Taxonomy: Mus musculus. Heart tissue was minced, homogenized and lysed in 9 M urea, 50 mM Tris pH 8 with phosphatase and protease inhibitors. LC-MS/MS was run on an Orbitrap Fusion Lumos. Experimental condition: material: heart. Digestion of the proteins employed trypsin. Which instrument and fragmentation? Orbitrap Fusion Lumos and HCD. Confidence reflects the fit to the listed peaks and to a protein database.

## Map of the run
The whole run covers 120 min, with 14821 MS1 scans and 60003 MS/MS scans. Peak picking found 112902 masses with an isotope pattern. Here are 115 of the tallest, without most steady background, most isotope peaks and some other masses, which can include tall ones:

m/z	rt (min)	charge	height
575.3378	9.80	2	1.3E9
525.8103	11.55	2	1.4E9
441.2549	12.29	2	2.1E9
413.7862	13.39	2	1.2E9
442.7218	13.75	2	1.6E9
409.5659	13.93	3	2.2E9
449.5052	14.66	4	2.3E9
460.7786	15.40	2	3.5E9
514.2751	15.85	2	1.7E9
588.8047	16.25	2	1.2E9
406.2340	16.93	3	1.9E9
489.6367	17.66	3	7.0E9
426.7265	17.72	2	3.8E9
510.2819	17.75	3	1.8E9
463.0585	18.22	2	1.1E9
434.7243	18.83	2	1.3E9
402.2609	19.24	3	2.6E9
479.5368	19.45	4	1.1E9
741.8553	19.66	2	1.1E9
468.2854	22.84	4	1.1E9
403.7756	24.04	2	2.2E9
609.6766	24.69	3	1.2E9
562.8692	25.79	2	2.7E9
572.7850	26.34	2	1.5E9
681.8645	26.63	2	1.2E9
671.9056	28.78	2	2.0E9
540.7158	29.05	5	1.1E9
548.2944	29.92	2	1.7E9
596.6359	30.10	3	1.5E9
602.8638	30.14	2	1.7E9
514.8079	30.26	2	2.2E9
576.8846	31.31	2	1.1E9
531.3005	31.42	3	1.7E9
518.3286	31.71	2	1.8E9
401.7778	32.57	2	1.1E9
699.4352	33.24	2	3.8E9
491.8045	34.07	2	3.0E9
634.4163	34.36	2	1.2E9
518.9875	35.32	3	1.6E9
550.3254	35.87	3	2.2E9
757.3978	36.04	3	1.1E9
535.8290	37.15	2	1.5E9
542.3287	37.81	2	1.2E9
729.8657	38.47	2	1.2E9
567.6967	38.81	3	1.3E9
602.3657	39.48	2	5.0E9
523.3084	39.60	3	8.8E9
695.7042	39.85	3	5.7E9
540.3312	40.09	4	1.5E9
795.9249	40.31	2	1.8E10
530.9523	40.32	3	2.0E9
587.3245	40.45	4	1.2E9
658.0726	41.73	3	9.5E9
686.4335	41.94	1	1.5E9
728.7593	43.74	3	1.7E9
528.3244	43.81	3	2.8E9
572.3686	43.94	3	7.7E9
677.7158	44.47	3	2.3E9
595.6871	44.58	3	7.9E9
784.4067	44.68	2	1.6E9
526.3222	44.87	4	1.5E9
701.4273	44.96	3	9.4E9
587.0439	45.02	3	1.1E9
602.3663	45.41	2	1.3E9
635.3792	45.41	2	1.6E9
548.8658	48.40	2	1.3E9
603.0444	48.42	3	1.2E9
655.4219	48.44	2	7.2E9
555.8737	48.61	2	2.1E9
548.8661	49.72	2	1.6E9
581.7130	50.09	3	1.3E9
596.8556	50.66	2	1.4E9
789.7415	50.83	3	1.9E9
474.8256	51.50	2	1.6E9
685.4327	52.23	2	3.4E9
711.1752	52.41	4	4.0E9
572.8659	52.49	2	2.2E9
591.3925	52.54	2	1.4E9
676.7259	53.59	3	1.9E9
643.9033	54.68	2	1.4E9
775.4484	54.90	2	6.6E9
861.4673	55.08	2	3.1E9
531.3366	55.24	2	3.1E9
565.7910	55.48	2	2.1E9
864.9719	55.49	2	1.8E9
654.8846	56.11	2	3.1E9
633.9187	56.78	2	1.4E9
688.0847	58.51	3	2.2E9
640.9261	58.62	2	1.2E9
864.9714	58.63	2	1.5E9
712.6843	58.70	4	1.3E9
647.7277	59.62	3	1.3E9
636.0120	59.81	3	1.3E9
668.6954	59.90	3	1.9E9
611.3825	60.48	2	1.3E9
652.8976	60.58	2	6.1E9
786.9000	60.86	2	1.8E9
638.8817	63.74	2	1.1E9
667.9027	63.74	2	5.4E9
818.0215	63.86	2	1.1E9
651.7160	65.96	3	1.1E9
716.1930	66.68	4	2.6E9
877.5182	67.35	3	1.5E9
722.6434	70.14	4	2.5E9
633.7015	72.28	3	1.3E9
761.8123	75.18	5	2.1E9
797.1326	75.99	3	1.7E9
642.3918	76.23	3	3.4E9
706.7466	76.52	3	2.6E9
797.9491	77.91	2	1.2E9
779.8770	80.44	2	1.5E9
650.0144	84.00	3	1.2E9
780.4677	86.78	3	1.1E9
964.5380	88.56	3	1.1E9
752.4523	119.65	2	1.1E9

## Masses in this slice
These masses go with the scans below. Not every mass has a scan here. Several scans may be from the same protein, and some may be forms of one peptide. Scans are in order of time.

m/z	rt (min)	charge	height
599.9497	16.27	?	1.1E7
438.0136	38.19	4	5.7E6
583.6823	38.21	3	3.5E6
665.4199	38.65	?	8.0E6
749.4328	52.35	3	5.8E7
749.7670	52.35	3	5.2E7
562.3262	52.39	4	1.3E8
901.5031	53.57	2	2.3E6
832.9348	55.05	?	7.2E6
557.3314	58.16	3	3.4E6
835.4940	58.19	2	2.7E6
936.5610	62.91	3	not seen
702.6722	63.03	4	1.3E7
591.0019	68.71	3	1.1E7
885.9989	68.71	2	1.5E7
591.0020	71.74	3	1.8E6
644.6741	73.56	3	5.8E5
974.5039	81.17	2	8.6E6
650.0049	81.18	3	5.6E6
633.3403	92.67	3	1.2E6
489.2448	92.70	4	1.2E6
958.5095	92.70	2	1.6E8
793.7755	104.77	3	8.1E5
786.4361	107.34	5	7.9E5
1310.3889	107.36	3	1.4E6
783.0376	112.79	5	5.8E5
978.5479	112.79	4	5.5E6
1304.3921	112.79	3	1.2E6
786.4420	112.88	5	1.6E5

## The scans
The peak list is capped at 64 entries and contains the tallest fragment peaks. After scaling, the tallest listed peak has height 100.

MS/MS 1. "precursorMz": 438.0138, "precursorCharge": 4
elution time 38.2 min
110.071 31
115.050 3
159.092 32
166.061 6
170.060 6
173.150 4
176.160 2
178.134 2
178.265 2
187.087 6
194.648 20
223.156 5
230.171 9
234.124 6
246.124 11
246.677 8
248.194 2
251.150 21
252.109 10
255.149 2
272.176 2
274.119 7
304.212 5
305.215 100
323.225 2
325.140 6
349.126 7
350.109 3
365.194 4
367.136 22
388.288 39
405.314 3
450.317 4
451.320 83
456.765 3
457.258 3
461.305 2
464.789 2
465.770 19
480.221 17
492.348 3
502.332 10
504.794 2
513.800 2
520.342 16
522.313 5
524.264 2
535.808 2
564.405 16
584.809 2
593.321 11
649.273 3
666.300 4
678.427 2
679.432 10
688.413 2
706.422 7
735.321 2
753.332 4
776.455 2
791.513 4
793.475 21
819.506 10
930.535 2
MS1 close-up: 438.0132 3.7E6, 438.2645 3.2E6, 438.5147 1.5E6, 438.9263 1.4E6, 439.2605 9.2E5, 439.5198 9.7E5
Annotation: 451.320 is y1+, 564.405 is y2+, 679.432 is y3+, 793.475 is y4+, 930.535 is y5+, 465.770 is y5++, 522.313 is y6++, 520.342 is b2+, 706.422 is b3+, 819.506 is b4+, 535.808 is b6++, 593.321 is b7++, 776.455 is y4-NH3+, 456.765 is y5-H2O++, 457.258 is y5-NH3++, 513.800 is y6-NH3++, 502.332 is b2-H2O+, 688.413 is b3-H2O+, 584.809 is b7-NH3++, 405.314 is a1+, 492.348 is a2+, 678.427 is a3+, 791.513 is a4+, 223.156 is internal LH-CO, 246.124 is internal SW-CO, 251.150 is internal LH, 252.109 is internal HN, 274.119 is internal SW, 365.194 is internal LHN, 367.136 is internal HND, 480.221 is internal LHND, 524.264 is internal SWLH, 110.071 is imm H, 159.092 is imm W, 305.215 is intact tag
Rank 1: K(tmtpro)SWLHNDLK(tmtpro)
Certainty: 0.70
Other possibilities: (tmtpro)-KSWLHNDLK(tmtpro), probability 0.25
Same sequence; the site is what is uncertain.
Protein: NADH-ubiquinone oxidoreductase 75 kDa subunit, mitochondrial (Ndufs1, Q91VD9)

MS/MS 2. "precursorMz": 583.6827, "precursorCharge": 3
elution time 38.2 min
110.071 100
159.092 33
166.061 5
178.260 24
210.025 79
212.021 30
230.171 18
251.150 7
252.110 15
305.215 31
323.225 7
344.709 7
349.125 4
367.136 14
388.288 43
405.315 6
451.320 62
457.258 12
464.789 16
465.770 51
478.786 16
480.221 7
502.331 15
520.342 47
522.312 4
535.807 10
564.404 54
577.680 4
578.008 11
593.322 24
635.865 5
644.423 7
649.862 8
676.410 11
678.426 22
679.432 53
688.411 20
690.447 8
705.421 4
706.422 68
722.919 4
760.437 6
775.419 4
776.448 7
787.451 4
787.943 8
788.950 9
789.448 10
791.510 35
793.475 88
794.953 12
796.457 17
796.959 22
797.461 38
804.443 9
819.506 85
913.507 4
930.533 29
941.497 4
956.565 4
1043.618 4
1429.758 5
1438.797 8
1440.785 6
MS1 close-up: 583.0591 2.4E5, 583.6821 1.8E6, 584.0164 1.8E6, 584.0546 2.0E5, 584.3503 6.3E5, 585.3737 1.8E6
Annotation: 451.320 is y1+, 564.404 is y2+, 679.432 is y3+, 793.475 is y4+, 930.533 is y5+, 465.770 is y5++, 1043.618 is y6+, 522.312 is y6++, 520.342 is b2+, 706.422 is b3+, 819.506 is b4+, 956.565 is b5+, 478.786 is b5++, 535.807 is b6++, 593.322 is b7++, 649.862 is b8++, 776.448 is y4-NH3+, 913.507 is y5-NH3+, 457.258 is y5-NH3++, 502.331 is b2-H2O+, 688.411 is b3-H2O+, 344.709 is b3-H2O++, 405.315 is a1+, 678.426 is a3+, 791.510 is a4+, 577.680 is p-H2O+++, 578.008 is p-NH3+++, 251.150 is internal LH, 252.110 is internal HN, 367.136 is internal HND, 480.221 is internal LHND, 110.071 is imm H, 159.092 is imm W, 305.215 is intact tag
Rank 1: K(tmtpro)SWLHNDLK(tmtpro)
Certainty: 0.70
Other possibilities: (tmtpro)-KSWLHNDLK(tmtpro), probability 0.25
Same sequence; the site is what is uncertain.
Protein: NADH-ubiquinone oxidoreductase 75 kDa subunit, mitochondrial (Ndufs1, Q91VD9)

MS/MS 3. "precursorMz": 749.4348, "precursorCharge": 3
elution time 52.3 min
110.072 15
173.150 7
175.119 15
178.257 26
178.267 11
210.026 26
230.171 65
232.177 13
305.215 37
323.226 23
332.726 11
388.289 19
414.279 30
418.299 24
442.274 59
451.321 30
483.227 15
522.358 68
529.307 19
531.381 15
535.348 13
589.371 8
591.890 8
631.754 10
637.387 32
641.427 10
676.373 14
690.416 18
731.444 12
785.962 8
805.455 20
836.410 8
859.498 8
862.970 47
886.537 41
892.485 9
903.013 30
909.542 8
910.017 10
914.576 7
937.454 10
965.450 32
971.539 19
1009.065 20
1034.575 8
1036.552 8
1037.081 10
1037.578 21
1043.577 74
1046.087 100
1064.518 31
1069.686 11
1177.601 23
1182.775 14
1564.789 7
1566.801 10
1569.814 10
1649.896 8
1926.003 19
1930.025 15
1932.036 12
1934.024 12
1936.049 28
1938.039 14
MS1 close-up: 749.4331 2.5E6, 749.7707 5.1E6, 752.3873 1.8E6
Annotation: 451.321 is y1+, 522.358 is y2+, 637.387 is y3+, 1069.686 is y4+, 535.348 is y4++, 1182.775 is y5+, 591.890 is y5++, 641.427 is y6++, 785.962 is y8++, 859.498 is y9++, 903.013 is y10++, 442.274 is b1+, 529.307 is b2+, 676.373 is b3+, 836.410 is b4+, 965.450 is b5+, 483.227 is b5++, 1064.518 is b6+, 1177.601 is b7+, 805.455 is b8++, 862.970 is b9++, 414.279 is a1+, 937.454 is a5+, 110.072 is imm H, 305.215 is intact tag
Rank 1: (tmtpro)-HSFC(cam)EVLK(tmtpro)DAK(tmtpro)
Certainty: 0.99
Protein: NADH-ubiquinone oxidoreductase 75 kDa subunit, mitochondrial (Ndufs1, Q91VD9)

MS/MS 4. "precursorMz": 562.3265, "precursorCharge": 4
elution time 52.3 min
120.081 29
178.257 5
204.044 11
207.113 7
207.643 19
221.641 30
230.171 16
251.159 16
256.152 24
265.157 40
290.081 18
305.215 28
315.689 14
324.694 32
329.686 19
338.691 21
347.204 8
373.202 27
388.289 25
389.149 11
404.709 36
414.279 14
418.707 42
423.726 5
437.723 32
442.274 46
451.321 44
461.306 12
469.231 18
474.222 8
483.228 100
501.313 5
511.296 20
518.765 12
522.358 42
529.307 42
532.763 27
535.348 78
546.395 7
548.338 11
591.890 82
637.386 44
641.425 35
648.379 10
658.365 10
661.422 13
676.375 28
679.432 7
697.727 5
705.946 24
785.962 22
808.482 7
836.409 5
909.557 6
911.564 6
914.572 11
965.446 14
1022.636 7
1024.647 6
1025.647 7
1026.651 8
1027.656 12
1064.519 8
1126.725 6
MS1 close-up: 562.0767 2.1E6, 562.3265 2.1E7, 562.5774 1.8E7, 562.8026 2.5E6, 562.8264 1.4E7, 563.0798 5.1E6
Same neutral mass as scan 3, in a different charge state and at about the same time. The peaks in common include scan 3's b6+, y1+, y2+, y3+, y4++, y5++, y6++ and y8++.
Annotation: 451.321 is y1+, 522.358 is y2+, 637.386 is y3+, 535.348 is y4++, 591.890 is y5++, 641.425 is y6++, 705.946 is y7++, 785.962 is y8++, 442.274 is b1+, 221.641 is b1++, 529.307 is b2+, 265.157 is b2++, 676.375 is b3+, 338.691 is b3++, 836.409 is b4+, 418.707 is b4++, 965.446 is b5+, 483.228 is b5++, 1064.519 is b6+, 532.763 is b6++, 511.296 is b2-H2O+, 256.152 is b2-H2O++, 658.365 is b3-H2O+, 329.686 is b3-H2O++, 474.222 is b5-H2O++, 414.279 is a1+, 501.313 is a2+, 648.379 is a3+, 290.081 is internal C(cam)E, 389.149 is internal C(cam)EV, 546.395 is internal LK(tmtpro), 548.338 is internal K(tmtpro)D, 661.422 is internal LK(tmtpro)D, 120.081 is imm F, 305.215 is intact tag
Rank 1: (tmtpro)-HSFC(cam)EVLK(tmtpro)DAK(tmtpro)
Certainty: 0.99
Protein: NADH-ubiquinone oxidoreductase 75 kDa subunit, mitochondrial (Ndufs1, Q91VD9)

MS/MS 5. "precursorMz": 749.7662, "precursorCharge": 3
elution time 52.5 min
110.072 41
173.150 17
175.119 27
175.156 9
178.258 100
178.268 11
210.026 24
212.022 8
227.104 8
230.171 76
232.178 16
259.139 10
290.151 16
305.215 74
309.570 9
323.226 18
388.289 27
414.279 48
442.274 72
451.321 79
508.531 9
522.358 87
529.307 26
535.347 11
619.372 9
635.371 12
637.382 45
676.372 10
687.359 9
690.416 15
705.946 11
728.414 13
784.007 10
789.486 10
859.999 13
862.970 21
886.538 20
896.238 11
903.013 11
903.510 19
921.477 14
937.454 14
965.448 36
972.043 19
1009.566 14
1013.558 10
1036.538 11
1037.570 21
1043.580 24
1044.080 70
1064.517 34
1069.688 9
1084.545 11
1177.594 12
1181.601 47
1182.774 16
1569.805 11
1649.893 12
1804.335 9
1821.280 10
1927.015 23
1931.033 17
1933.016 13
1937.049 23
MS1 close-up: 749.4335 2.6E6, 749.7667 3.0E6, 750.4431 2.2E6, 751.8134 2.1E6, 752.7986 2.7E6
Annotation: 451.321 is y1+, 522.358 is y2+, 637.382 is y3+, 1069.688 is y4+, 535.347 is y4++, 1182.774 is y5+, 705.946 is y7++, 903.013 is y10++, 442.274 is b1+, 529.307 is b2+, 676.372 is b3+, 965.448 is b5+, 1064.517 is b6+, 1177.594 is b7+, 862.970 is b9++, 619.372 is y3-H2O+, 414.279 is a1+, 937.454 is a5+, 110.072 is imm H, 305.215 is intact tag, 903.510 is y10++ M+1
Rank 1: (tmtpro)-HSFC(cam)EVLK(tmtpro)DAK(tmtpro) at M+1
Certainty: 0.99
Protein: NADH-ubiquinone oxidoreductase 75 kDa subunit, mitochondrial (Ndufs1, Q91VD9)

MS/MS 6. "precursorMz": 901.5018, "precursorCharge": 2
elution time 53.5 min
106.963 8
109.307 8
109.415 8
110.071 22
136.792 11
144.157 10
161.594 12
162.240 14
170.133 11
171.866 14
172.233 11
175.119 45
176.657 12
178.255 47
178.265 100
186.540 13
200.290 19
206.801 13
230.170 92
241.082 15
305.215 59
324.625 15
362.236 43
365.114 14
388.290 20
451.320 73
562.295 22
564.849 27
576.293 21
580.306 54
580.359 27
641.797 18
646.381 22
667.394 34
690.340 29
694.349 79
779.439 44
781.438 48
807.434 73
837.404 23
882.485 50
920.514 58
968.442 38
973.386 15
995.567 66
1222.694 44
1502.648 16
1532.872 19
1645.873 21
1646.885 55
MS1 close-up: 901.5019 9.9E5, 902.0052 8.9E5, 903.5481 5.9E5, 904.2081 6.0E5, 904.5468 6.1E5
Annotation: 451.320 is y1+, 580.359 is y2+, 667.394 is y3+, 781.438 is y4+, 882.485 is y5+, 995.567 is y6+, 1222.694 is y8+, 362.236 is b1+, 580.306 is b2+, 694.349 is b3+, 807.434 is b4+, 920.514 is b5+, 562.295 is b2-H2O+, 779.439 is a4+, 305.215 is intact tag
Rank 1: (tmtpro)-GW(diox)NILTNSEK(tmtpro)
Certainty: 0.90
Protein: NADH-ubiquinone oxidoreductase 75 kDa subunit, mitochondrial (Ndufs1, Q91VD9)

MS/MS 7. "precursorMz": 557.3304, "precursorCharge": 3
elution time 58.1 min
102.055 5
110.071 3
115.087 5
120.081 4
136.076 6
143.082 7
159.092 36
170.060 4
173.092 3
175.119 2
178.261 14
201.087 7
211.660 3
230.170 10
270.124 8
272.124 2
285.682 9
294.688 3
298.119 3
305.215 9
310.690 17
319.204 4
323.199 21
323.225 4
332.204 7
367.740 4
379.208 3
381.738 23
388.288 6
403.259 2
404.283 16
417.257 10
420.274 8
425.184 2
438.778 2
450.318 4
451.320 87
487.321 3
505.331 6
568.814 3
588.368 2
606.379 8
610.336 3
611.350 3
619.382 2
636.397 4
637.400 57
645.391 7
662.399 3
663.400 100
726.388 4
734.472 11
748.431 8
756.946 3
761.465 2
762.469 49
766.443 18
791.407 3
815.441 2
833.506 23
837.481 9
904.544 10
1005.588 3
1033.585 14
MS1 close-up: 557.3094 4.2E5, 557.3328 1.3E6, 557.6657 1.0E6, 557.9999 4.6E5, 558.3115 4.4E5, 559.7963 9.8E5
Annotation: 451.320 is y1+, 637.400 is y2+, 319.204 is y2++, 766.443 is y3+, 837.481 is y4+, 404.283 is b1+, 505.331 is b2+, 606.379 is b3+, 663.400 is b4+, 762.469 is b5+, 833.506 is b6+, 904.544 is b7+, 1033.585 is b8+, 310.690 is y2-NH3++, 748.431 is y3-H2O+, 487.321 is b2-H2O+, 588.368 is b3-H2O+, 645.391 is b4-H2O+, 734.472 is a5+, 1005.588 is a8+, 115.087 is internal AA-CO, 143.082 is internal AA, 173.092 is internal AE-CO, 201.087 is internal AE, 272.124 is internal AAE, 102.055 is imm E, 159.092 is imm W, 305.215 is intact tag
Rank 1: (tmtpro)-VTTGVAAEWK(tmtpro)
Certainty: 0.99
Protein: NADH-ubiquinone oxidoreductase 75 kDa subunit, mitochondrial (Ndufs1, Q91VD9)

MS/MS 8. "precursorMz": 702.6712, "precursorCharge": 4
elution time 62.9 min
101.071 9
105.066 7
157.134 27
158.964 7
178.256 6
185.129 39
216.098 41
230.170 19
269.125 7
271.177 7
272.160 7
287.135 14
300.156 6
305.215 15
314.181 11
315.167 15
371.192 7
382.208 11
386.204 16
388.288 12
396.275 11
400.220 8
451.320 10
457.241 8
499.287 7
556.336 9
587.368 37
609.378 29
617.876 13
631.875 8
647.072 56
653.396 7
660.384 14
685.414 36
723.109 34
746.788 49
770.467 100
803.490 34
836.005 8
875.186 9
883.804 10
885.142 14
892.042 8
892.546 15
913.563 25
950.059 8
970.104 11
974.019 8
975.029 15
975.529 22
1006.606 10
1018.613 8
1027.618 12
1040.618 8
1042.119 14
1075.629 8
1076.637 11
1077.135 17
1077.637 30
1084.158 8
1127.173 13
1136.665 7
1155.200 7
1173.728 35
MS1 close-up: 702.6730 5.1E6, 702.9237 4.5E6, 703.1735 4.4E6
Annotation: 451.320 is y1+, 396.275 is y4++, 1173.728 is y8+, 587.368 is y8++, 913.563 is y11++, 609.378 is y11+++, 970.104 is y12++, 647.072 is y12+++, 1027.618 is y13++, 685.414 is y13+++, 1084.158 is y14++, 723.109 is y14+++, 746.788 is y15+++, 1155.200 is y16++, 770.467 is y16+++, 803.490 is y17+++, 875.186 is y19+++, 185.129 is b2+, 272.160 is b3+, 400.220 is b4+, 499.287 is b5+, 1018.613 is y13-H2O++, 382.208 is b4-H2O+, 157.134 is a2+, 216.098 is internal SQ, 269.125 is internal ASQ-H2O, 287.135 is internal ASQ, 300.156 is internal ALD, 315.167 is internal SQV, 371.192 is internal AALD, 386.204 is internal ASQV, 653.396 is internal GYK(tmtpro), 101.071 is imm Q, 305.215 is intact tag
Rank 1: IASQVAALDLGYK(tmtpro)PGVEAIRK(tmtpro)
Certainty: 0.99
Protein: NADH-ubiquinone oxidoreductase 75 kDa subunit, mitochondrial (Ndufs1, Q91VD9)

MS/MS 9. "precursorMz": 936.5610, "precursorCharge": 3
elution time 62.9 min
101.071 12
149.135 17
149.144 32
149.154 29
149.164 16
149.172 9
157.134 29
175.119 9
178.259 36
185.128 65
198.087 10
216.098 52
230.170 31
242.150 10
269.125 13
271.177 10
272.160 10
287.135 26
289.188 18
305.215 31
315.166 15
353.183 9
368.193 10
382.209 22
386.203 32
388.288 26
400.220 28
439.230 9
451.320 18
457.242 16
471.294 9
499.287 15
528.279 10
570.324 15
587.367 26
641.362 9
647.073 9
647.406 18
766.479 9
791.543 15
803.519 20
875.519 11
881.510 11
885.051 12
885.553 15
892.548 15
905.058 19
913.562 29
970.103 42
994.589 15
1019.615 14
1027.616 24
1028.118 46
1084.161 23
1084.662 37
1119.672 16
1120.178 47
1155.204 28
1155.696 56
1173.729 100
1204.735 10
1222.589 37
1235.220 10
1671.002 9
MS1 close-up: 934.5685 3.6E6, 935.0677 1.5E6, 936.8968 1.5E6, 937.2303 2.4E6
Same neutral mass as scan 8, at another charge and at about the same time. Shared peaks include scan 8's y1+, y8+, y8++, y11++, y12++, y13++, y14++ and y16++.
Annotation: 451.320 is y1+, 791.543 is y4+, 1173.729 is y8+, 587.367 is y8++, 803.519 is y9++, 885.051 is y10++, 913.562 is y11++, 970.103 is y12++, 1027.616 is y13++, 1084.161 is y14++, 1119.672 is y15++, 1155.204 is y16++, 1204.735 is y17++, 185.128 is b2+, 272.160 is b3+, 400.220 is b4+, 499.287 is b5+, 570.324 is b6+, 641.362 is b7+, 382.209 is b4-H2O+, 157.134 is a2+, 471.294 is a5+, 198.087 is internal SQ-H2O, 216.098 is internal SQ, 242.150 is internal VAA, 269.125 is internal ASQ-H2O, 287.135 is internal ASQ, 315.166 is internal SQV, 386.203 is internal ASQV, 766.479 is internal LGYK(tmtpro), 101.071 is imm Q, 305.215 is intact tag, 885.553 is y10++ M+1, 1028.118 is y13++ M+1, 1084.662 is y14++ M+1, 1155.696 is y16++ M+1
Rank 1: IASQVAALDLGYK(tmtpro)PGVEAIRK(tmtpro)
Certainty: 0.99
Protein: NADH-ubiquinone oxidoreductase 75 kDa subunit, mitochondrial (Ndufs1, Q91VD9)

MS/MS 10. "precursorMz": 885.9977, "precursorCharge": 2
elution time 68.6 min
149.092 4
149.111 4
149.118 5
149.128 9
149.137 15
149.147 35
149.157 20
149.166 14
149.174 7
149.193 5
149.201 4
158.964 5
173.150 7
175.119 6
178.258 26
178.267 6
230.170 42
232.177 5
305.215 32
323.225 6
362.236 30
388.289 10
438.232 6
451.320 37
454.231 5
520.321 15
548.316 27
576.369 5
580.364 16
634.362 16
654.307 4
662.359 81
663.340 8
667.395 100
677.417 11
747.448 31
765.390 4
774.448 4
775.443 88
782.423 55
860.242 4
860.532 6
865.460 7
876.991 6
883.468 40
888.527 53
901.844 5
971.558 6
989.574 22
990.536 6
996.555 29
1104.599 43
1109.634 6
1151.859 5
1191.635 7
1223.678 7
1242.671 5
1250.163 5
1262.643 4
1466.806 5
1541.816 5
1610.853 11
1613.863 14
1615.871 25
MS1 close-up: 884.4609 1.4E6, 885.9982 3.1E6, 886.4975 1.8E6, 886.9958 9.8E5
Relative to scan 6, the neutral mass is about 31.01 Da lighter. Recurring here: that scan's b1+, y1+, y2+ and y3+.
Annotation: 451.320 is y1+, 580.364 is y2+, 667.395 is y3+, 782.423 is y4+, 883.468 is y5+, 996.555 is y6+, 1109.634 is y7+, 1223.678 is y8+, 362.236 is b1+, 548.316 is b2+, 662.359 is b3+, 775.443 is b4+, 888.527 is b5+, 989.574 is b6+, 1104.599 is b7+, 1191.635 is b8+, 765.390 is y4-NH3+, 865.460 is y5-H2O+, 971.558 is b6-H2O+, 520.321 is a2+, 634.362 is a3+, 747.448 is a4+, 860.532 is a5+, 876.991 is p-H2O++, 305.215 is intact tag
Rank 1: (tmtpro)-GWNILTN(deam)SEK(tmtpro)
Certainty: 0.99
Protein: NADH-ubiquinone oxidoreductase 75 kDa subunit, mitochondrial (Ndufs1, Q91VD9)

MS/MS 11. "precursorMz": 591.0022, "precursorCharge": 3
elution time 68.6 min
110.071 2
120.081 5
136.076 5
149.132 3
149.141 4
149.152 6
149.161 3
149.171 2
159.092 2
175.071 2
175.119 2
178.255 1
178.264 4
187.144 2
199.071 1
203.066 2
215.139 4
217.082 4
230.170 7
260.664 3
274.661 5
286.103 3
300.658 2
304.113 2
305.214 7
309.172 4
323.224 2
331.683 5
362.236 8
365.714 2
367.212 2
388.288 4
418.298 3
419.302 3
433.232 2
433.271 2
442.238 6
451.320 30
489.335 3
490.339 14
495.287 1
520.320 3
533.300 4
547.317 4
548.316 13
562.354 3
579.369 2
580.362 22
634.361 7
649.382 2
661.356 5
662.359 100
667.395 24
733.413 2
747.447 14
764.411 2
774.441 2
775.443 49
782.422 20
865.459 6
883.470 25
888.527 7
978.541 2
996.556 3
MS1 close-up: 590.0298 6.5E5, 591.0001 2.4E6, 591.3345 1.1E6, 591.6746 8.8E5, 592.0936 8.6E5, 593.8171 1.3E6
Same neutral mass as scan 10, in a different charge state and at about the same time. The peaks in common include that scan's b4+, b5+, y1+, y2+, y3+, y4+, y5+ and y6+.
Annotation: 451.320 is y1+, 580.362 is y2+, 667.395 is y3+, 782.422 is y4+, 883.470 is y5+, 442.238 is y5++, 996.556 is y6+, 362.236 is b1+, 548.316 is b2+, 662.359 is b3+, 775.443 is b4+, 888.527 is b5+, 562.354 is y2-H2O+, 649.382 is y3-H2O+, 764.411 is y4-H2O+, 865.459 is y5-H2O+, 433.232 is y5-H2O++, 978.541 is y6-H2O+, 520.320 is a2+, 634.361 is a3+, 747.447 is a4+, 175.071 is internal N(deam)S-CO, 187.144 is internal LT-CO, 199.071 is internal TN(deam)-H2O, 203.066 is internal N(deam)S, 215.139 is internal LT, 217.082 is internal TN(deam), 286.103 is internal TN(deam)S-H2O, 304.113 is internal TN(deam)S, 159.092 is imm W, 305.214 is intact tag
Rank 1: (tmtpro)-GWNILTN(deam)SEK(tmtpro)
Certainty: 0.99
Protein: NADH-ubiquinone oxidoreductase 75 kDa subunit, mitochondrial (Ndufs1, Q91VD9)

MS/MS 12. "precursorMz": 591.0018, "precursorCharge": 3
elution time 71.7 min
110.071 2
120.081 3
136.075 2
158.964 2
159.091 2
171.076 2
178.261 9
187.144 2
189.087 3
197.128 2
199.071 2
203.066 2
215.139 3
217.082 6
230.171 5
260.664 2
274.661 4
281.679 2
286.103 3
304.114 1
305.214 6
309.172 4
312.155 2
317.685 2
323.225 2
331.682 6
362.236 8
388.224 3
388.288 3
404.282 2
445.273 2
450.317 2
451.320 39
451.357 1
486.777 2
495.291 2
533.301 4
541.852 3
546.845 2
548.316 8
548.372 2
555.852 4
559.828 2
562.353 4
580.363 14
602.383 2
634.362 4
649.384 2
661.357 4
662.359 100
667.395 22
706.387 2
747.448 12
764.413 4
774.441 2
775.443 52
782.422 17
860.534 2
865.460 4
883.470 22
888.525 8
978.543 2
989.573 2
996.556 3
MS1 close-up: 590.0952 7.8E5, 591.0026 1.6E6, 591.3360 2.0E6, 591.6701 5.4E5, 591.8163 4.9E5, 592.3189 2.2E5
Same precursor as scan 11, but 3 min later. Shared peaks include that scan's b4+, b5+, y1+, y2+, y3+, y4+, y5+ and y6+.
Annotation: 451.320 is y1+, 580.363 is y2+, 667.395 is y3+, 782.422 is y4+, 883.470 is y5+, 996.556 is y6+, 362.236 is b1+, 548.316 is b2+, 662.359 is b3+, 775.443 is b4+, 888.525 is b5+, 989.573 is b6+, 562.353 is y2-H2O+, 281.679 is y2-H2O++, 649.384 is y3-H2O+, 764.413 is y4-H2O+, 865.460 is y5-H2O+, 978.543 is y6-H2O+, 634.362 is a3+, 747.448 is a4+, 860.534 is a5+, 187.144 is internal LT-CO, 189.087 is internal TN(deam)-CO, 197.128 is internal LT-H2O, 199.071 is internal TN(deam)-H2O, 203.066 is internal N(deam)S, 215.139 is internal LT, 217.082 is internal TN(deam), 286.103 is internal TN(deam)S-H2O, 304.114 is internal TN(deam)S, 159.091 is imm W, 305.214 is intact tag
Rank 1: (tmtpro)-GWNILTN(deam)SEK(tmtpro)
Certainty: 0.99
Protein: NADH-ubiquinone oxidoreductase 75 kDa subunit, mitochondrial (Ndufs1, Q91VD9)

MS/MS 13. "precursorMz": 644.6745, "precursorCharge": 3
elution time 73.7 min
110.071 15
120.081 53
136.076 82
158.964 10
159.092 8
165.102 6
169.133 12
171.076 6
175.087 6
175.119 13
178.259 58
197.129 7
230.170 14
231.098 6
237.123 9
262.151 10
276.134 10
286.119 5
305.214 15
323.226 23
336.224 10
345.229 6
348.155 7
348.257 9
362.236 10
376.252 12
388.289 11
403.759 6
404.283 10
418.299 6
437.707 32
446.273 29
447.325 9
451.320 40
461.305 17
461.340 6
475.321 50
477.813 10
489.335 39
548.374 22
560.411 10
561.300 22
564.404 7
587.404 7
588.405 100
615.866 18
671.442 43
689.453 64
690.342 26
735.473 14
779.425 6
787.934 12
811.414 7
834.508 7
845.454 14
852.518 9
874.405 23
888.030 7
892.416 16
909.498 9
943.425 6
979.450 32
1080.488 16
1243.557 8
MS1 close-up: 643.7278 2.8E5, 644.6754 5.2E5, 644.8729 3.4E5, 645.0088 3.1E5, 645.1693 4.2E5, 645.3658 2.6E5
Annotation: 175.119 is y1+, 262.151 is y2+, 446.273 is y4+, 561.300 is y5+, 690.342 is y6+, 892.416 is y7+, 979.450 is y8+, 1080.488 is y9+, 1243.557 is y10+, 362.236 is b1+, 475.321 is b2+, 588.405 is b3+, 689.453 is b4+, 852.518 is b5+, 874.405 is y7-H2O+, 437.707 is y7-H2O++, 671.442 is b4-H2O+, 834.508 is b5-H2O+, 447.325 is a2+, 560.411 is a3+, 136.076 is imm Y, 159.092 is imm W, 305.214 is intact tag
Rank 1: (tmtpro)-GLLTYTSW(ox)EDALSR
Certainty: 0.90
Protein: NADH-ubiquinone oxidoreductase 75 kDa subunit, mitochondrial (Ndufs1, Q91VD9)

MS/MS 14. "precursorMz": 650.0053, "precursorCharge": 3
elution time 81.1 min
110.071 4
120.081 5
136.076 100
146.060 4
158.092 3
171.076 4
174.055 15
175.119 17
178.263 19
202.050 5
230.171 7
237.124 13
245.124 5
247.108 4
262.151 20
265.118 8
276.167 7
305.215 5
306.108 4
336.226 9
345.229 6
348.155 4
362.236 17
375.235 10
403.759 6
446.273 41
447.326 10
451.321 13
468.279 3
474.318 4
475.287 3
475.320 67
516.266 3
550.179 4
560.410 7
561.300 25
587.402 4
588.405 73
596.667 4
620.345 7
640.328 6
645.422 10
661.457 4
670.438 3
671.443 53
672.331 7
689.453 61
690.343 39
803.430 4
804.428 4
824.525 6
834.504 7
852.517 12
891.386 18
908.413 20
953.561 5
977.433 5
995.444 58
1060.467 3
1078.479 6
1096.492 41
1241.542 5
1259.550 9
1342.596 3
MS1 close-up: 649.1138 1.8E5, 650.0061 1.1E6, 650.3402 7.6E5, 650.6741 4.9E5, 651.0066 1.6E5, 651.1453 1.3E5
Relative to scan 13, the neutral mass is about 15.99 Da heavier. Recurring here: that scan's b3+, b4+, b5+, y1+, y2+, y4+, y5+ and y6+. Moved by the same mass: that scan's y7+ to 908.413, y8+ to 995.444, y9+ to 1096.492, y10+ to 1259.550.
Annotation: 175.119 is y1+, 262.151 is y2+, 375.235 is y3+, 446.273 is y4+, 561.300 is y5+, 690.343 is y6+, 908.413 is y7+, 995.444 is y8+, 1096.492 is y9+, 1259.550 is y10+, 362.236 is b1+, 475.320 is b2+, 588.405 is b3+, 689.453 is b4+, 852.517 is b5+, 953.561 is b6+, 158.092 is y1-NH3+, 245.124 is y2-NH3+, 672.331 is y6-H2O+, 891.386 is y7-NH3+, 977.433 is y8-H2O+, 1078.479 is y9-H2O+, 1241.542 is y10-H2O+, 1342.596 is y11-H2O+, 671.443 is b4-H2O+, 834.504 is b5-H2O+, 447.326 is a2+, 560.410 is a3+, 661.457 is a4+, 824.525 is a5+, 237.124 is internal TY-CO, 247.108 is internal TY-H2O, 265.118 is internal TY, 306.108 is internal SW(diox), 550.179 is internal SW(diox)ED, 136.076 is imm Y, 305.215 is intact tag
Rank 1: (tmtpro)-GLLTYTSW(diox)EDALSR
Certainty: 0.90
Protein: NADH-ubiquinone oxidoreductase 75 kDa subunit, mitochondrial (Ndufs1, Q91VD9)

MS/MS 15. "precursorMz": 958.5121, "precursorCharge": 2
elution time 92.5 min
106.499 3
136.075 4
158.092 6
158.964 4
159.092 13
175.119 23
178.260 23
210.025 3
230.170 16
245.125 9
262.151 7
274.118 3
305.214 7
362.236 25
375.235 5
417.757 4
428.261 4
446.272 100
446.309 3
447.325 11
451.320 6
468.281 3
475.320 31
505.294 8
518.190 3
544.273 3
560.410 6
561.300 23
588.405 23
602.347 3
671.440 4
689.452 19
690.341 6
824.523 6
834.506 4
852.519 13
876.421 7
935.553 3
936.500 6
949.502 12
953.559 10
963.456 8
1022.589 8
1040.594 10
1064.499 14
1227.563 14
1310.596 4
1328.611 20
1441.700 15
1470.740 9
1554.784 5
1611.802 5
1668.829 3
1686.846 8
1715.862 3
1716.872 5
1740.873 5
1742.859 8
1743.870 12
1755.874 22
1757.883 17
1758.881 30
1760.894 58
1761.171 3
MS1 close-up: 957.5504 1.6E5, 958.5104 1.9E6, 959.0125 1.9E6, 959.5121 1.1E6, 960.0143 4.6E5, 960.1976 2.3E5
Relative to scan 13, this peptide measures about 15.99 Da lighter. Recurring here: scan 13's b3+, b4+, b5+, y1+, y2+, y4+, y5+ and y6+. Moved by the same mass: that scan's y7+ to 876.421, y8+ to 963.456, y9+ to 1064.499, y10+ to 1227.563.
Annotation: 175.119 is y1+, 262.151 is y2+, 375.235 is y3+, 446.272 is y4+, 561.300 is y5+, 690.341 is y6+, 876.421 is y7+, 963.456 is y8+, 1064.499 is y9+, 1227.563 is y10+, 1328.611 is y11+, 1441.700 is y12+, 1554.784 is y13+, 362.236 is b1+, 475.320 is b2+, 588.405 is b3+, 689.452 is b4+, 852.519 is b5+, 953.559 is b6+, 1040.594 is b7+, 1470.740 is b10+, 158.092 is y1-NH3+, 245.125 is y2-NH3+, 428.261 is y4-H2O+, 544.273 is y5-NH3+, 1310.596 is y11-H2O+, 671.440 is b4-H2O+, 834.506 is b5-H2O+, 935.553 is b6-H2O+, 1022.589 is b7-H2O+, 447.325 is a2+, 560.410 is a3+, 824.523 is a5+, 949.502 is p-H2O++, 274.118 is internal SW, 518.190 is internal SWED, 136.075 is imm Y, 159.092 is imm W, 305.214 is intact tag
Rank 1: (tmtpro)-GLLTYTSWEDALSR
Certainty: 0.99
Protein: NADH-ubiquinone oxidoreductase 75 kDa subunit, mitochondrial (Ndufs1, Q91VD9)

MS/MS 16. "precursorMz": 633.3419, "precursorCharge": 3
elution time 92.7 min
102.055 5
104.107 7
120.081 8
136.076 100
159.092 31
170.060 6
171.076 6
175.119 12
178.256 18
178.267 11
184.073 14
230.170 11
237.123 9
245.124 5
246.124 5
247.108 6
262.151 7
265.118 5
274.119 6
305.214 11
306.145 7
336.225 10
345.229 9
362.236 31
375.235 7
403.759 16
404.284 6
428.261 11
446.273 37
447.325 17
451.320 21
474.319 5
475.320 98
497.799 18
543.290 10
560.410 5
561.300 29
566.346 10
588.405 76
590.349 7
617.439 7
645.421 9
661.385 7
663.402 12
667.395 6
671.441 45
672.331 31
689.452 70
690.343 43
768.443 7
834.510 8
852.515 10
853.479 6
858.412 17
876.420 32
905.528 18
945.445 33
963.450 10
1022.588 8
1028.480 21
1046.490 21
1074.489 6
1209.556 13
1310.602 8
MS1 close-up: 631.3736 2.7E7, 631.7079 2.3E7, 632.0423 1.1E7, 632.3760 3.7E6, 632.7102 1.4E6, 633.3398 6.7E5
Annotation: 175.119 is y1+, 262.151 is y2+, 375.235 is y3+, 446.273 is y4+, 561.300 is y5+, 690.343 is y6+, 876.420 is y7+, 945.445 is y8+, 1046.490 is y9+, 1209.556 is y10+, 1310.602 is y11+, 362.236 is b1+, 475.320 is b2+, 588.405 is b3+, 689.452 is b4+, 852.515 is b5+, 1022.588 is b7+, 245.124 is y2-NH3+, 428.261 is y4-H2O+, 543.290 is y5-H2O+, 672.331 is y6-H2O+, 858.412 is y7-H2O+, 1028.480 is y9-H2O+, 671.441 is b4-H2O+, 834.510 is b5-H2O+, 447.325 is a2+, 560.410 is a3+, 171.076 is internal TS(-h2o), 237.123 is internal TY-CO, 247.108 is internal TY-H2O, 265.118 is internal TY, 102.055 is imm E, 136.076 is imm Y, 159.092 is imm W, 305.214 is intact tag
Rank 1: (tmtpro)-GLLTYTS(-h2o)WEDALSR
Certainty: 0.50
Other possibilities: (tmtpro)-GLLTYT(-h2o)SWEDALSR, probability 0.40
Same sequence; the site is what is uncertain.
Protein: NADH-ubiquinone oxidoreductase 75 kDa subunit, mitochondrial (Ndufs1, Q91VD9)

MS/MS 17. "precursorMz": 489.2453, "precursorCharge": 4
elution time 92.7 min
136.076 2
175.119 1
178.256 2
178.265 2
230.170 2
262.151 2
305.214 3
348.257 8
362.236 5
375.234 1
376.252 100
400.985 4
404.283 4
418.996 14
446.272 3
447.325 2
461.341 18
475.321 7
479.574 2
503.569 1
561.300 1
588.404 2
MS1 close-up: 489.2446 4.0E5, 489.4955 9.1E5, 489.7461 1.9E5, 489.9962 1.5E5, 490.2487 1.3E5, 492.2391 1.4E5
Annotation: 175.119 is y1+, 262.151 is y2+, 375.234 is y3+, 446.272 is y4+, 561.300 is y5+, 362.236 is b1+, 475.321 is b2+, 588.404 is b3+, 447.325 is a2+, 136.076 is imm Y, 305.214 is intact tag
Rank 1: (tmtpro)-GLLTYTSWEDALSR with a calcium ion in place of two protons (+37.947 Da); the site is not settled
Certainty: 0.40
Protein: NADH-ubiquinone oxidoreductase 75 kDa subunit, mitochondrial (Ndufs1, Q91VD9), if the peptide is right

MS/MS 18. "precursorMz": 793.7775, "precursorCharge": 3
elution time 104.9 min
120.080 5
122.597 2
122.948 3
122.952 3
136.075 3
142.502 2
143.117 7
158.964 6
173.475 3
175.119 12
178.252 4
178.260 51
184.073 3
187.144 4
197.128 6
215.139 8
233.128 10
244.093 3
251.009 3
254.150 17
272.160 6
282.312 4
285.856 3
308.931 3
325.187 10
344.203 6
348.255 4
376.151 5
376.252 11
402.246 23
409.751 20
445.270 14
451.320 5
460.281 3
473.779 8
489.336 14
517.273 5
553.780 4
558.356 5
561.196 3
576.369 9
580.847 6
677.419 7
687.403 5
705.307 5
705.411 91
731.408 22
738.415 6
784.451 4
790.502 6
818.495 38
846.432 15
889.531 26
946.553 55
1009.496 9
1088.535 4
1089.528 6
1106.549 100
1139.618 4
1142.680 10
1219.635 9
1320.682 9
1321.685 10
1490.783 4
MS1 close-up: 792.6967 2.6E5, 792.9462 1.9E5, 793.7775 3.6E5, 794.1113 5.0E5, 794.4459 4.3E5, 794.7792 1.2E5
Annotation: 175.119 is y1+, 402.246 is y3+, 517.273 is y4+, 731.408 is y6+, 846.432 is y7+, 1009.496 is y8+, 1106.549 is y9+, 553.780 is y9++, 1219.635 is y10+, 1320.682 is y11+, 1490.783 is y13+, 376.252 is b1+, 489.336 is b2+, 576.369 is b3+, 705.411 is b4+, 818.495 is b5+, 889.531 is b6+, 946.553 is b7+, 1088.535 is y9-H2O+, 1089.528 is y9-NH3+, 558.356 is b3-H2O+, 687.403 is b4-H2O+, 1142.680 is b9-H2O+, 348.255 is a1+, 677.419 is a4+, 790.502 is a5+, 187.144 is internal IT-CO, 197.128 is internal IT-H2O, 215.139 is internal IT, 244.093 is internal DQ, 254.150 is internal GIT-H2O, 272.160 is internal GIT, 376.151 is internal PYD, 705.307 is internal PYDTLD, 136.075 is imm Y, 1321.685 is y11+ M+1
Rank 1: (tmtpro)-ALSEIAGITLPYDTLDQVR
Certainty: 0.99
Protein: NADH-ubiquinone oxidoreductase 75 kDa subunit, mitochondrial (Ndufs1, Q91VD9)

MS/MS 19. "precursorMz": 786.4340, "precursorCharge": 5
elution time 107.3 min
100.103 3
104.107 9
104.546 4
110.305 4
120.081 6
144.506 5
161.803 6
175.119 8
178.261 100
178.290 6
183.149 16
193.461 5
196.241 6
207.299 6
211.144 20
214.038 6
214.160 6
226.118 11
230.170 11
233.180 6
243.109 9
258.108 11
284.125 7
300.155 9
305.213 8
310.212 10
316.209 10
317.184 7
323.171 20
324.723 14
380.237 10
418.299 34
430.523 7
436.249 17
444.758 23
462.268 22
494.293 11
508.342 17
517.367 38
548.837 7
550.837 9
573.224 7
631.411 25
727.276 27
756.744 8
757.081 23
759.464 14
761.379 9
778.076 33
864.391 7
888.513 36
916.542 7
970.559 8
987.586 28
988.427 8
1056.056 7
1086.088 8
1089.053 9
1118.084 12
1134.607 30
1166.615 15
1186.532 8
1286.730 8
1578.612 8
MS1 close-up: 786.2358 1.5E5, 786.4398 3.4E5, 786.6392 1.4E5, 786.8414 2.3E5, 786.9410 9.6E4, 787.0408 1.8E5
Annotation: 175.119 is y1+, 462.268 is y4+, 1118.084 is y16++, 1166.615 is y17++, 778.076 is y17+++, 418.299 is b1+, 517.367 is b2+, 631.411 is b3+, 759.464 is b4+, 888.513 is b5+, 987.586 is b6+, 1286.730 is b9+, 761.379 is y7-CH4SO+, 1186.532 is y10-CH4SO+, 1086.088 is y16-CH4SO++, 1134.607 is y17-CH4SO++, 970.559 is b6-NH3+, 284.125 is internal ADP, 300.155 is internal LAD, 310.212 is internal PLV, 323.171 is internal PPQ, 120.081 is imm F, 305.213 is intact tag
Rank 1: (tmtpro)-LVNQEVLADPLVPPQLTIK(tmtpro)DFYM(ox)TDSISR at M+1
Certainty: 0.90
Protein: NADH-ubiquinone oxidoreductase 75 kDa subunit, mitochondrial (Ndufs1, Q91VD9)

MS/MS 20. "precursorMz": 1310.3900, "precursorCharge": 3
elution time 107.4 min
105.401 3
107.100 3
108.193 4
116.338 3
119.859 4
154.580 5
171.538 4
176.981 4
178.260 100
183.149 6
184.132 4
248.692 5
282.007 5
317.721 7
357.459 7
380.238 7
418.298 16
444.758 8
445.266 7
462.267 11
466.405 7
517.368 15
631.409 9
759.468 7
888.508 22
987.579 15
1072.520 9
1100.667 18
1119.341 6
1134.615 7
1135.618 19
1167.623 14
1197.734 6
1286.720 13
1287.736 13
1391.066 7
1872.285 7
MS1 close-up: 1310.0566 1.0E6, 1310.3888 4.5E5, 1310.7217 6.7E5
Annotation: 462.267 is y4+, 418.298 is b1+, 517.368 is b2+, 631.409 is b3+, 759.468 is b4+, 888.508 is b5+, 987.579 is b6+, 1100.667 is b7+, 1286.720 is b9+
Rank 1: (tmtpro)-LVNQEVLADPLVPPQLTIK(tmtpro)DFYM(ox)TDSISR at M+2
Certainty: 0.70
Other possibilities: (tmtpro)-LVNQEVLADP(ox)LVPPQLTIK(tmtpro)DFYMTDSISR at M+2, probability 0.05; (tmtpro)-LVNQEVLADPLVP(ox)PQLTIK(tmtpro)DFYMTDSISR at M+2, probability 0.05; (tmtpro)-LVNQEVLADPLVPP(ox)QLTIK(tmtpro)DFYMTDSISR at M+2, probability 0.05
Same sequence; the site is what is uncertain.
Protein: NADH-ubiquinone oxidoreductase 75 kDa subunit, mitochondrial (Ndufs1, Q91VD9)

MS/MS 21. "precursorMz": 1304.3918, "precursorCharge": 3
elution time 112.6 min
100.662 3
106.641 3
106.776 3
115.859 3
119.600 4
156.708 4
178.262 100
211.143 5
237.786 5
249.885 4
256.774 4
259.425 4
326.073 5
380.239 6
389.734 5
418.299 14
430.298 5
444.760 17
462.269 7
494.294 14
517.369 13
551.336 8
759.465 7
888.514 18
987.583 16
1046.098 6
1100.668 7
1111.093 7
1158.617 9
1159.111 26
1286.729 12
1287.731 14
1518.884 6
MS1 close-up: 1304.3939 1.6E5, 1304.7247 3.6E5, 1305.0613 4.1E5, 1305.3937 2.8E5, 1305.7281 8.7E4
Annotation: 462.269 is y4+, 1158.617 is y17++, 418.299 is b1+, 517.369 is b2+, 759.465 is b4+, 888.514 is b5+, 987.583 is b6+, 1100.668 is b7+, 1286.729 is b9+, 1287.731 is b9+ M+1
Rank 1: (tmtpro)-LVNQEVLADPLVPPQLTIK(tmtpro)DFYMTDSISR
Certainty: 0.90
Protein: NADH-ubiquinone oxidoreductase 75 kDa subunit, mitochondrial (Ndufs1, Q91VD9)

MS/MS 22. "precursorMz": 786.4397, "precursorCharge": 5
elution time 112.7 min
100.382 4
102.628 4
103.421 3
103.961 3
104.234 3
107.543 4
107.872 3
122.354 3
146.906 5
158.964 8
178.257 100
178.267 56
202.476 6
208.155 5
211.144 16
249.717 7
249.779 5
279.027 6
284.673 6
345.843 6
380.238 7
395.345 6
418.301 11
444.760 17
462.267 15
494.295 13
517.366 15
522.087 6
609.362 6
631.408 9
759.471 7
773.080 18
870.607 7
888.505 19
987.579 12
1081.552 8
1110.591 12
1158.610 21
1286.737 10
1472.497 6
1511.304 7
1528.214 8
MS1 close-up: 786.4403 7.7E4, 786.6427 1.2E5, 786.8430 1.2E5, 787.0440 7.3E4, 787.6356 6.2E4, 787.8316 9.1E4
Annotation: 462.267 is y4+, 1158.610 is y17++, 418.301 is b1+, 517.366 is b2+, 631.408 is b3+, 759.471 is b4+, 888.505 is b5+, 987.579 is b6+, 1286.737 is b9+, 1511.304 is y24-H2O++
Rank 1: (tmtpro)-LVNQEVLADP(ox)LVPPQLTIK(tmtpro)DFYMTDSISR at M+1
Certainty: 0.50
Other possibilities: (tmtpro)-LVNQEVLADPLVPPQLTIK(tmtpro)DFYM(ox)TDSISR at M+1, probability 0.35
Same sequence; the site is what is uncertain.
Protein: NADH-ubiquinone oxidoreductase 75 kDa subunit, mitochondrial (Ndufs1, Q91VD9)

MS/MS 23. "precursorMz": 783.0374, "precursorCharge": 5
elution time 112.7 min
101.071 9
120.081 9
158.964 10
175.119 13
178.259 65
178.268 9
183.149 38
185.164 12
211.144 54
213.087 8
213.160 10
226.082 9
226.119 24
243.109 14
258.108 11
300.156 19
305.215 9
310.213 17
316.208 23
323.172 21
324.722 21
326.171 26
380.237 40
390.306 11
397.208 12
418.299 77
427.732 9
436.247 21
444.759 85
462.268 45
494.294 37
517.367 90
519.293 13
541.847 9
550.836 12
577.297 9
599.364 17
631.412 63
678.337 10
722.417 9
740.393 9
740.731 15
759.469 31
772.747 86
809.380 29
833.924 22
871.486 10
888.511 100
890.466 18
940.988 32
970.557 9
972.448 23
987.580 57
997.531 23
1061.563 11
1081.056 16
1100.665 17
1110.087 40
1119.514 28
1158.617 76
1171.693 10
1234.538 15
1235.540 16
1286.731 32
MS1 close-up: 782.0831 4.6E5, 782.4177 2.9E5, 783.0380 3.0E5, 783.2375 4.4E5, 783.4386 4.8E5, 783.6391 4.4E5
The same neutral mass as scan 21, in a different charge state and at about the same time. Recurring here: scan 21's b2+, b4+, b5+, b6+, b7+, b9+, y4+ and y17++.
Annotation: 175.119 is y1+, 462.268 is y4+, 577.297 is y5+, 678.337 is y6+, 809.380 is y7+, 972.448 is y8+, 1119.514 is y9+, 1234.538 is y10+, 833.924 is y11++, 890.466 is y12++, 940.988 is y13++, 997.531 is y14++, 1061.563 is y15++, 1110.087 is y16++, 740.393 is y16+++, 1158.617 is y17++, 772.747 is y17+++, 418.299 is b1+, 517.367 is b2+, 631.412 is b3+, 759.469 is b4+, 888.511 is b5+, 987.580 is b6+, 1100.665 is b7+, 1171.693 is b8+, 1286.731 is b9+, 871.486 is b5-NH3+, 970.557 is b6-NH3+, 390.306 is a1+, 183.149 is internal PL-CO, 185.164 is internal VL-CO, 211.144 is internal PL, 213.087 is internal DP, 213.160 is internal VL, 226.119 is internal PQ, 243.109 is internal NQ, 258.108 is internal QE, 300.156 is internal LAD, 310.213 is internal PLV, 323.172 is internal PPQ, 326.171 is internal DPL, 397.208 is internal LADP, 101.071 is imm Q, 120.081 is imm F, 305.215 is intact tag, 740.731 is y16+++ M+1, 1235.540 is y10+ M+1
Rank 1: (tmtpro)-LVNQEVLADPLVPPQLTIK(tmtpro)DFYMTDSISR
Certainty: 0.99
Protein: NADH-ubiquinone oxidoreductase 75 kDa subunit, mitochondrial (Ndufs1, Q91VD9)

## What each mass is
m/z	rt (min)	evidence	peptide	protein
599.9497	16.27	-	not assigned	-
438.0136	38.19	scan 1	K(tmtpro)SWLHNDLK(tmtpro) (site uncertain)	Ndufs1
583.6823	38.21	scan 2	K(tmtpro)SWLHNDLK(tmtpro) (site uncertain)	Ndufs1
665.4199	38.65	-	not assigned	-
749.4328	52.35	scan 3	(tmtpro)-HSFC(cam)EVLK(tmtpro)DAK(tmtpro)	Ndufs1
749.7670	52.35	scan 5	(tmtpro)-HSFC(cam)EVLK(tmtpro)DAK(tmtpro) at M+1	Ndufs1
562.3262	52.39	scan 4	(tmtpro)-HSFC(cam)EVLK(tmtpro)DAK(tmtpro)	Ndufs1
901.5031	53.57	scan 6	(tmtpro)-GW(diox)NILTNSEK(tmtpro)	Ndufs1
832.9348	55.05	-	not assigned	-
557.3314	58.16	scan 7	(tmtpro)-VTTGVAAEWK(tmtpro)	Ndufs1
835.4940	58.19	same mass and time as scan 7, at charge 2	(tmtpro)-VTTGVAAEWK(tmtpro)	Ndufs1
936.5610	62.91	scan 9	IASQVAALDLGYK(tmtpro)PGVEAIRK(tmtpro)	Ndufs1
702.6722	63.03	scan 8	IASQVAALDLGYK(tmtpro)PGVEAIRK(tmtpro)	Ndufs1
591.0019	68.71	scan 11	(tmtpro)-GWNILTN(deam)SEK(tmtpro)	Ndufs1
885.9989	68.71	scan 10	(tmtpro)-GWNILTN(deam)SEK(tmtpro)	Ndufs1
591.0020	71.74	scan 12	(tmtpro)-GWNILTN(deam)SEK(tmtpro)	Ndufs1
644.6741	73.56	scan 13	(tmtpro)-GLLTYTSW(ox)EDALSR	Ndufs1
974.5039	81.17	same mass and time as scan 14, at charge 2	(tmtpro)-GLLTYTSW(diox)EDALSR	Ndufs1
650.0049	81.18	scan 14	(tmtpro)-GLLTYTSW(diox)EDALSR	Ndufs1
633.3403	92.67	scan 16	(tmtpro)-GLLTYTS(-h2o)WEDALSR (site uncertain)	Ndufs1
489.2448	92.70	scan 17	(tmtpro)-GLLTYTSWEDALSR + a calcium ion in place of two protons (+37.947 Da) (site open) (only a guess)	Ndufs1, if the peptide is right
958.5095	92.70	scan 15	(tmtpro)-GLLTYTSWEDALSR	Ndufs1
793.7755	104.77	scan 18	(tmtpro)-ALSEIAGITLPYDTLDQVR	Ndufs1
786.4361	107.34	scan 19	(tmtpro)-LVNQEVLADPLVPPQLTIK(tmtpro)DFYM(ox)TDSISR at M+1	Ndufs1
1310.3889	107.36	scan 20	(tmtpro)-LVNQEVLADPLVPPQLTIK(tmtpro)DFYM(ox)TDSISR at M+2 (site uncertain)	Ndufs1
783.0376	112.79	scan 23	(tmtpro)-LVNQEVLADPLVPPQLTIK(tmtpro)DFYMTDSISR	Ndufs1
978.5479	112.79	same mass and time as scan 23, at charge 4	(tmtpro)-LVNQEVLADPLVPPQLTIK(tmtpro)DFYMTDSISR	Ndufs1
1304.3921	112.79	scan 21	(tmtpro)-LVNQEVLADPLVPPQLTIK(tmtpro)DFYMTDSISR	Ndufs1
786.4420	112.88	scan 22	(tmtpro)-LVNQEVLADP(ox)LVPPQLTIK(tmtpro)DFYMTDSISR at M+1 (site uncertain)	Ndufs1

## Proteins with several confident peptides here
- Scans 1, 2, 3, 4, 5, 6, 7, 8, 9, 10, 11, 12, 13, 14, 15, 16, 18, 19, 20, 21, 22 and 23: 8 peptides of NADH-ubiquinone oxidoreductase 75 kDa subunit, mitochondrial (Ndufs1, Q91VD9). These scans cover residues 99-108, 312-325, 420-428, 460-470, 502-511, 519-539, 625-643 and 674-702 of its 727 residues. Scan 17 may belong here too.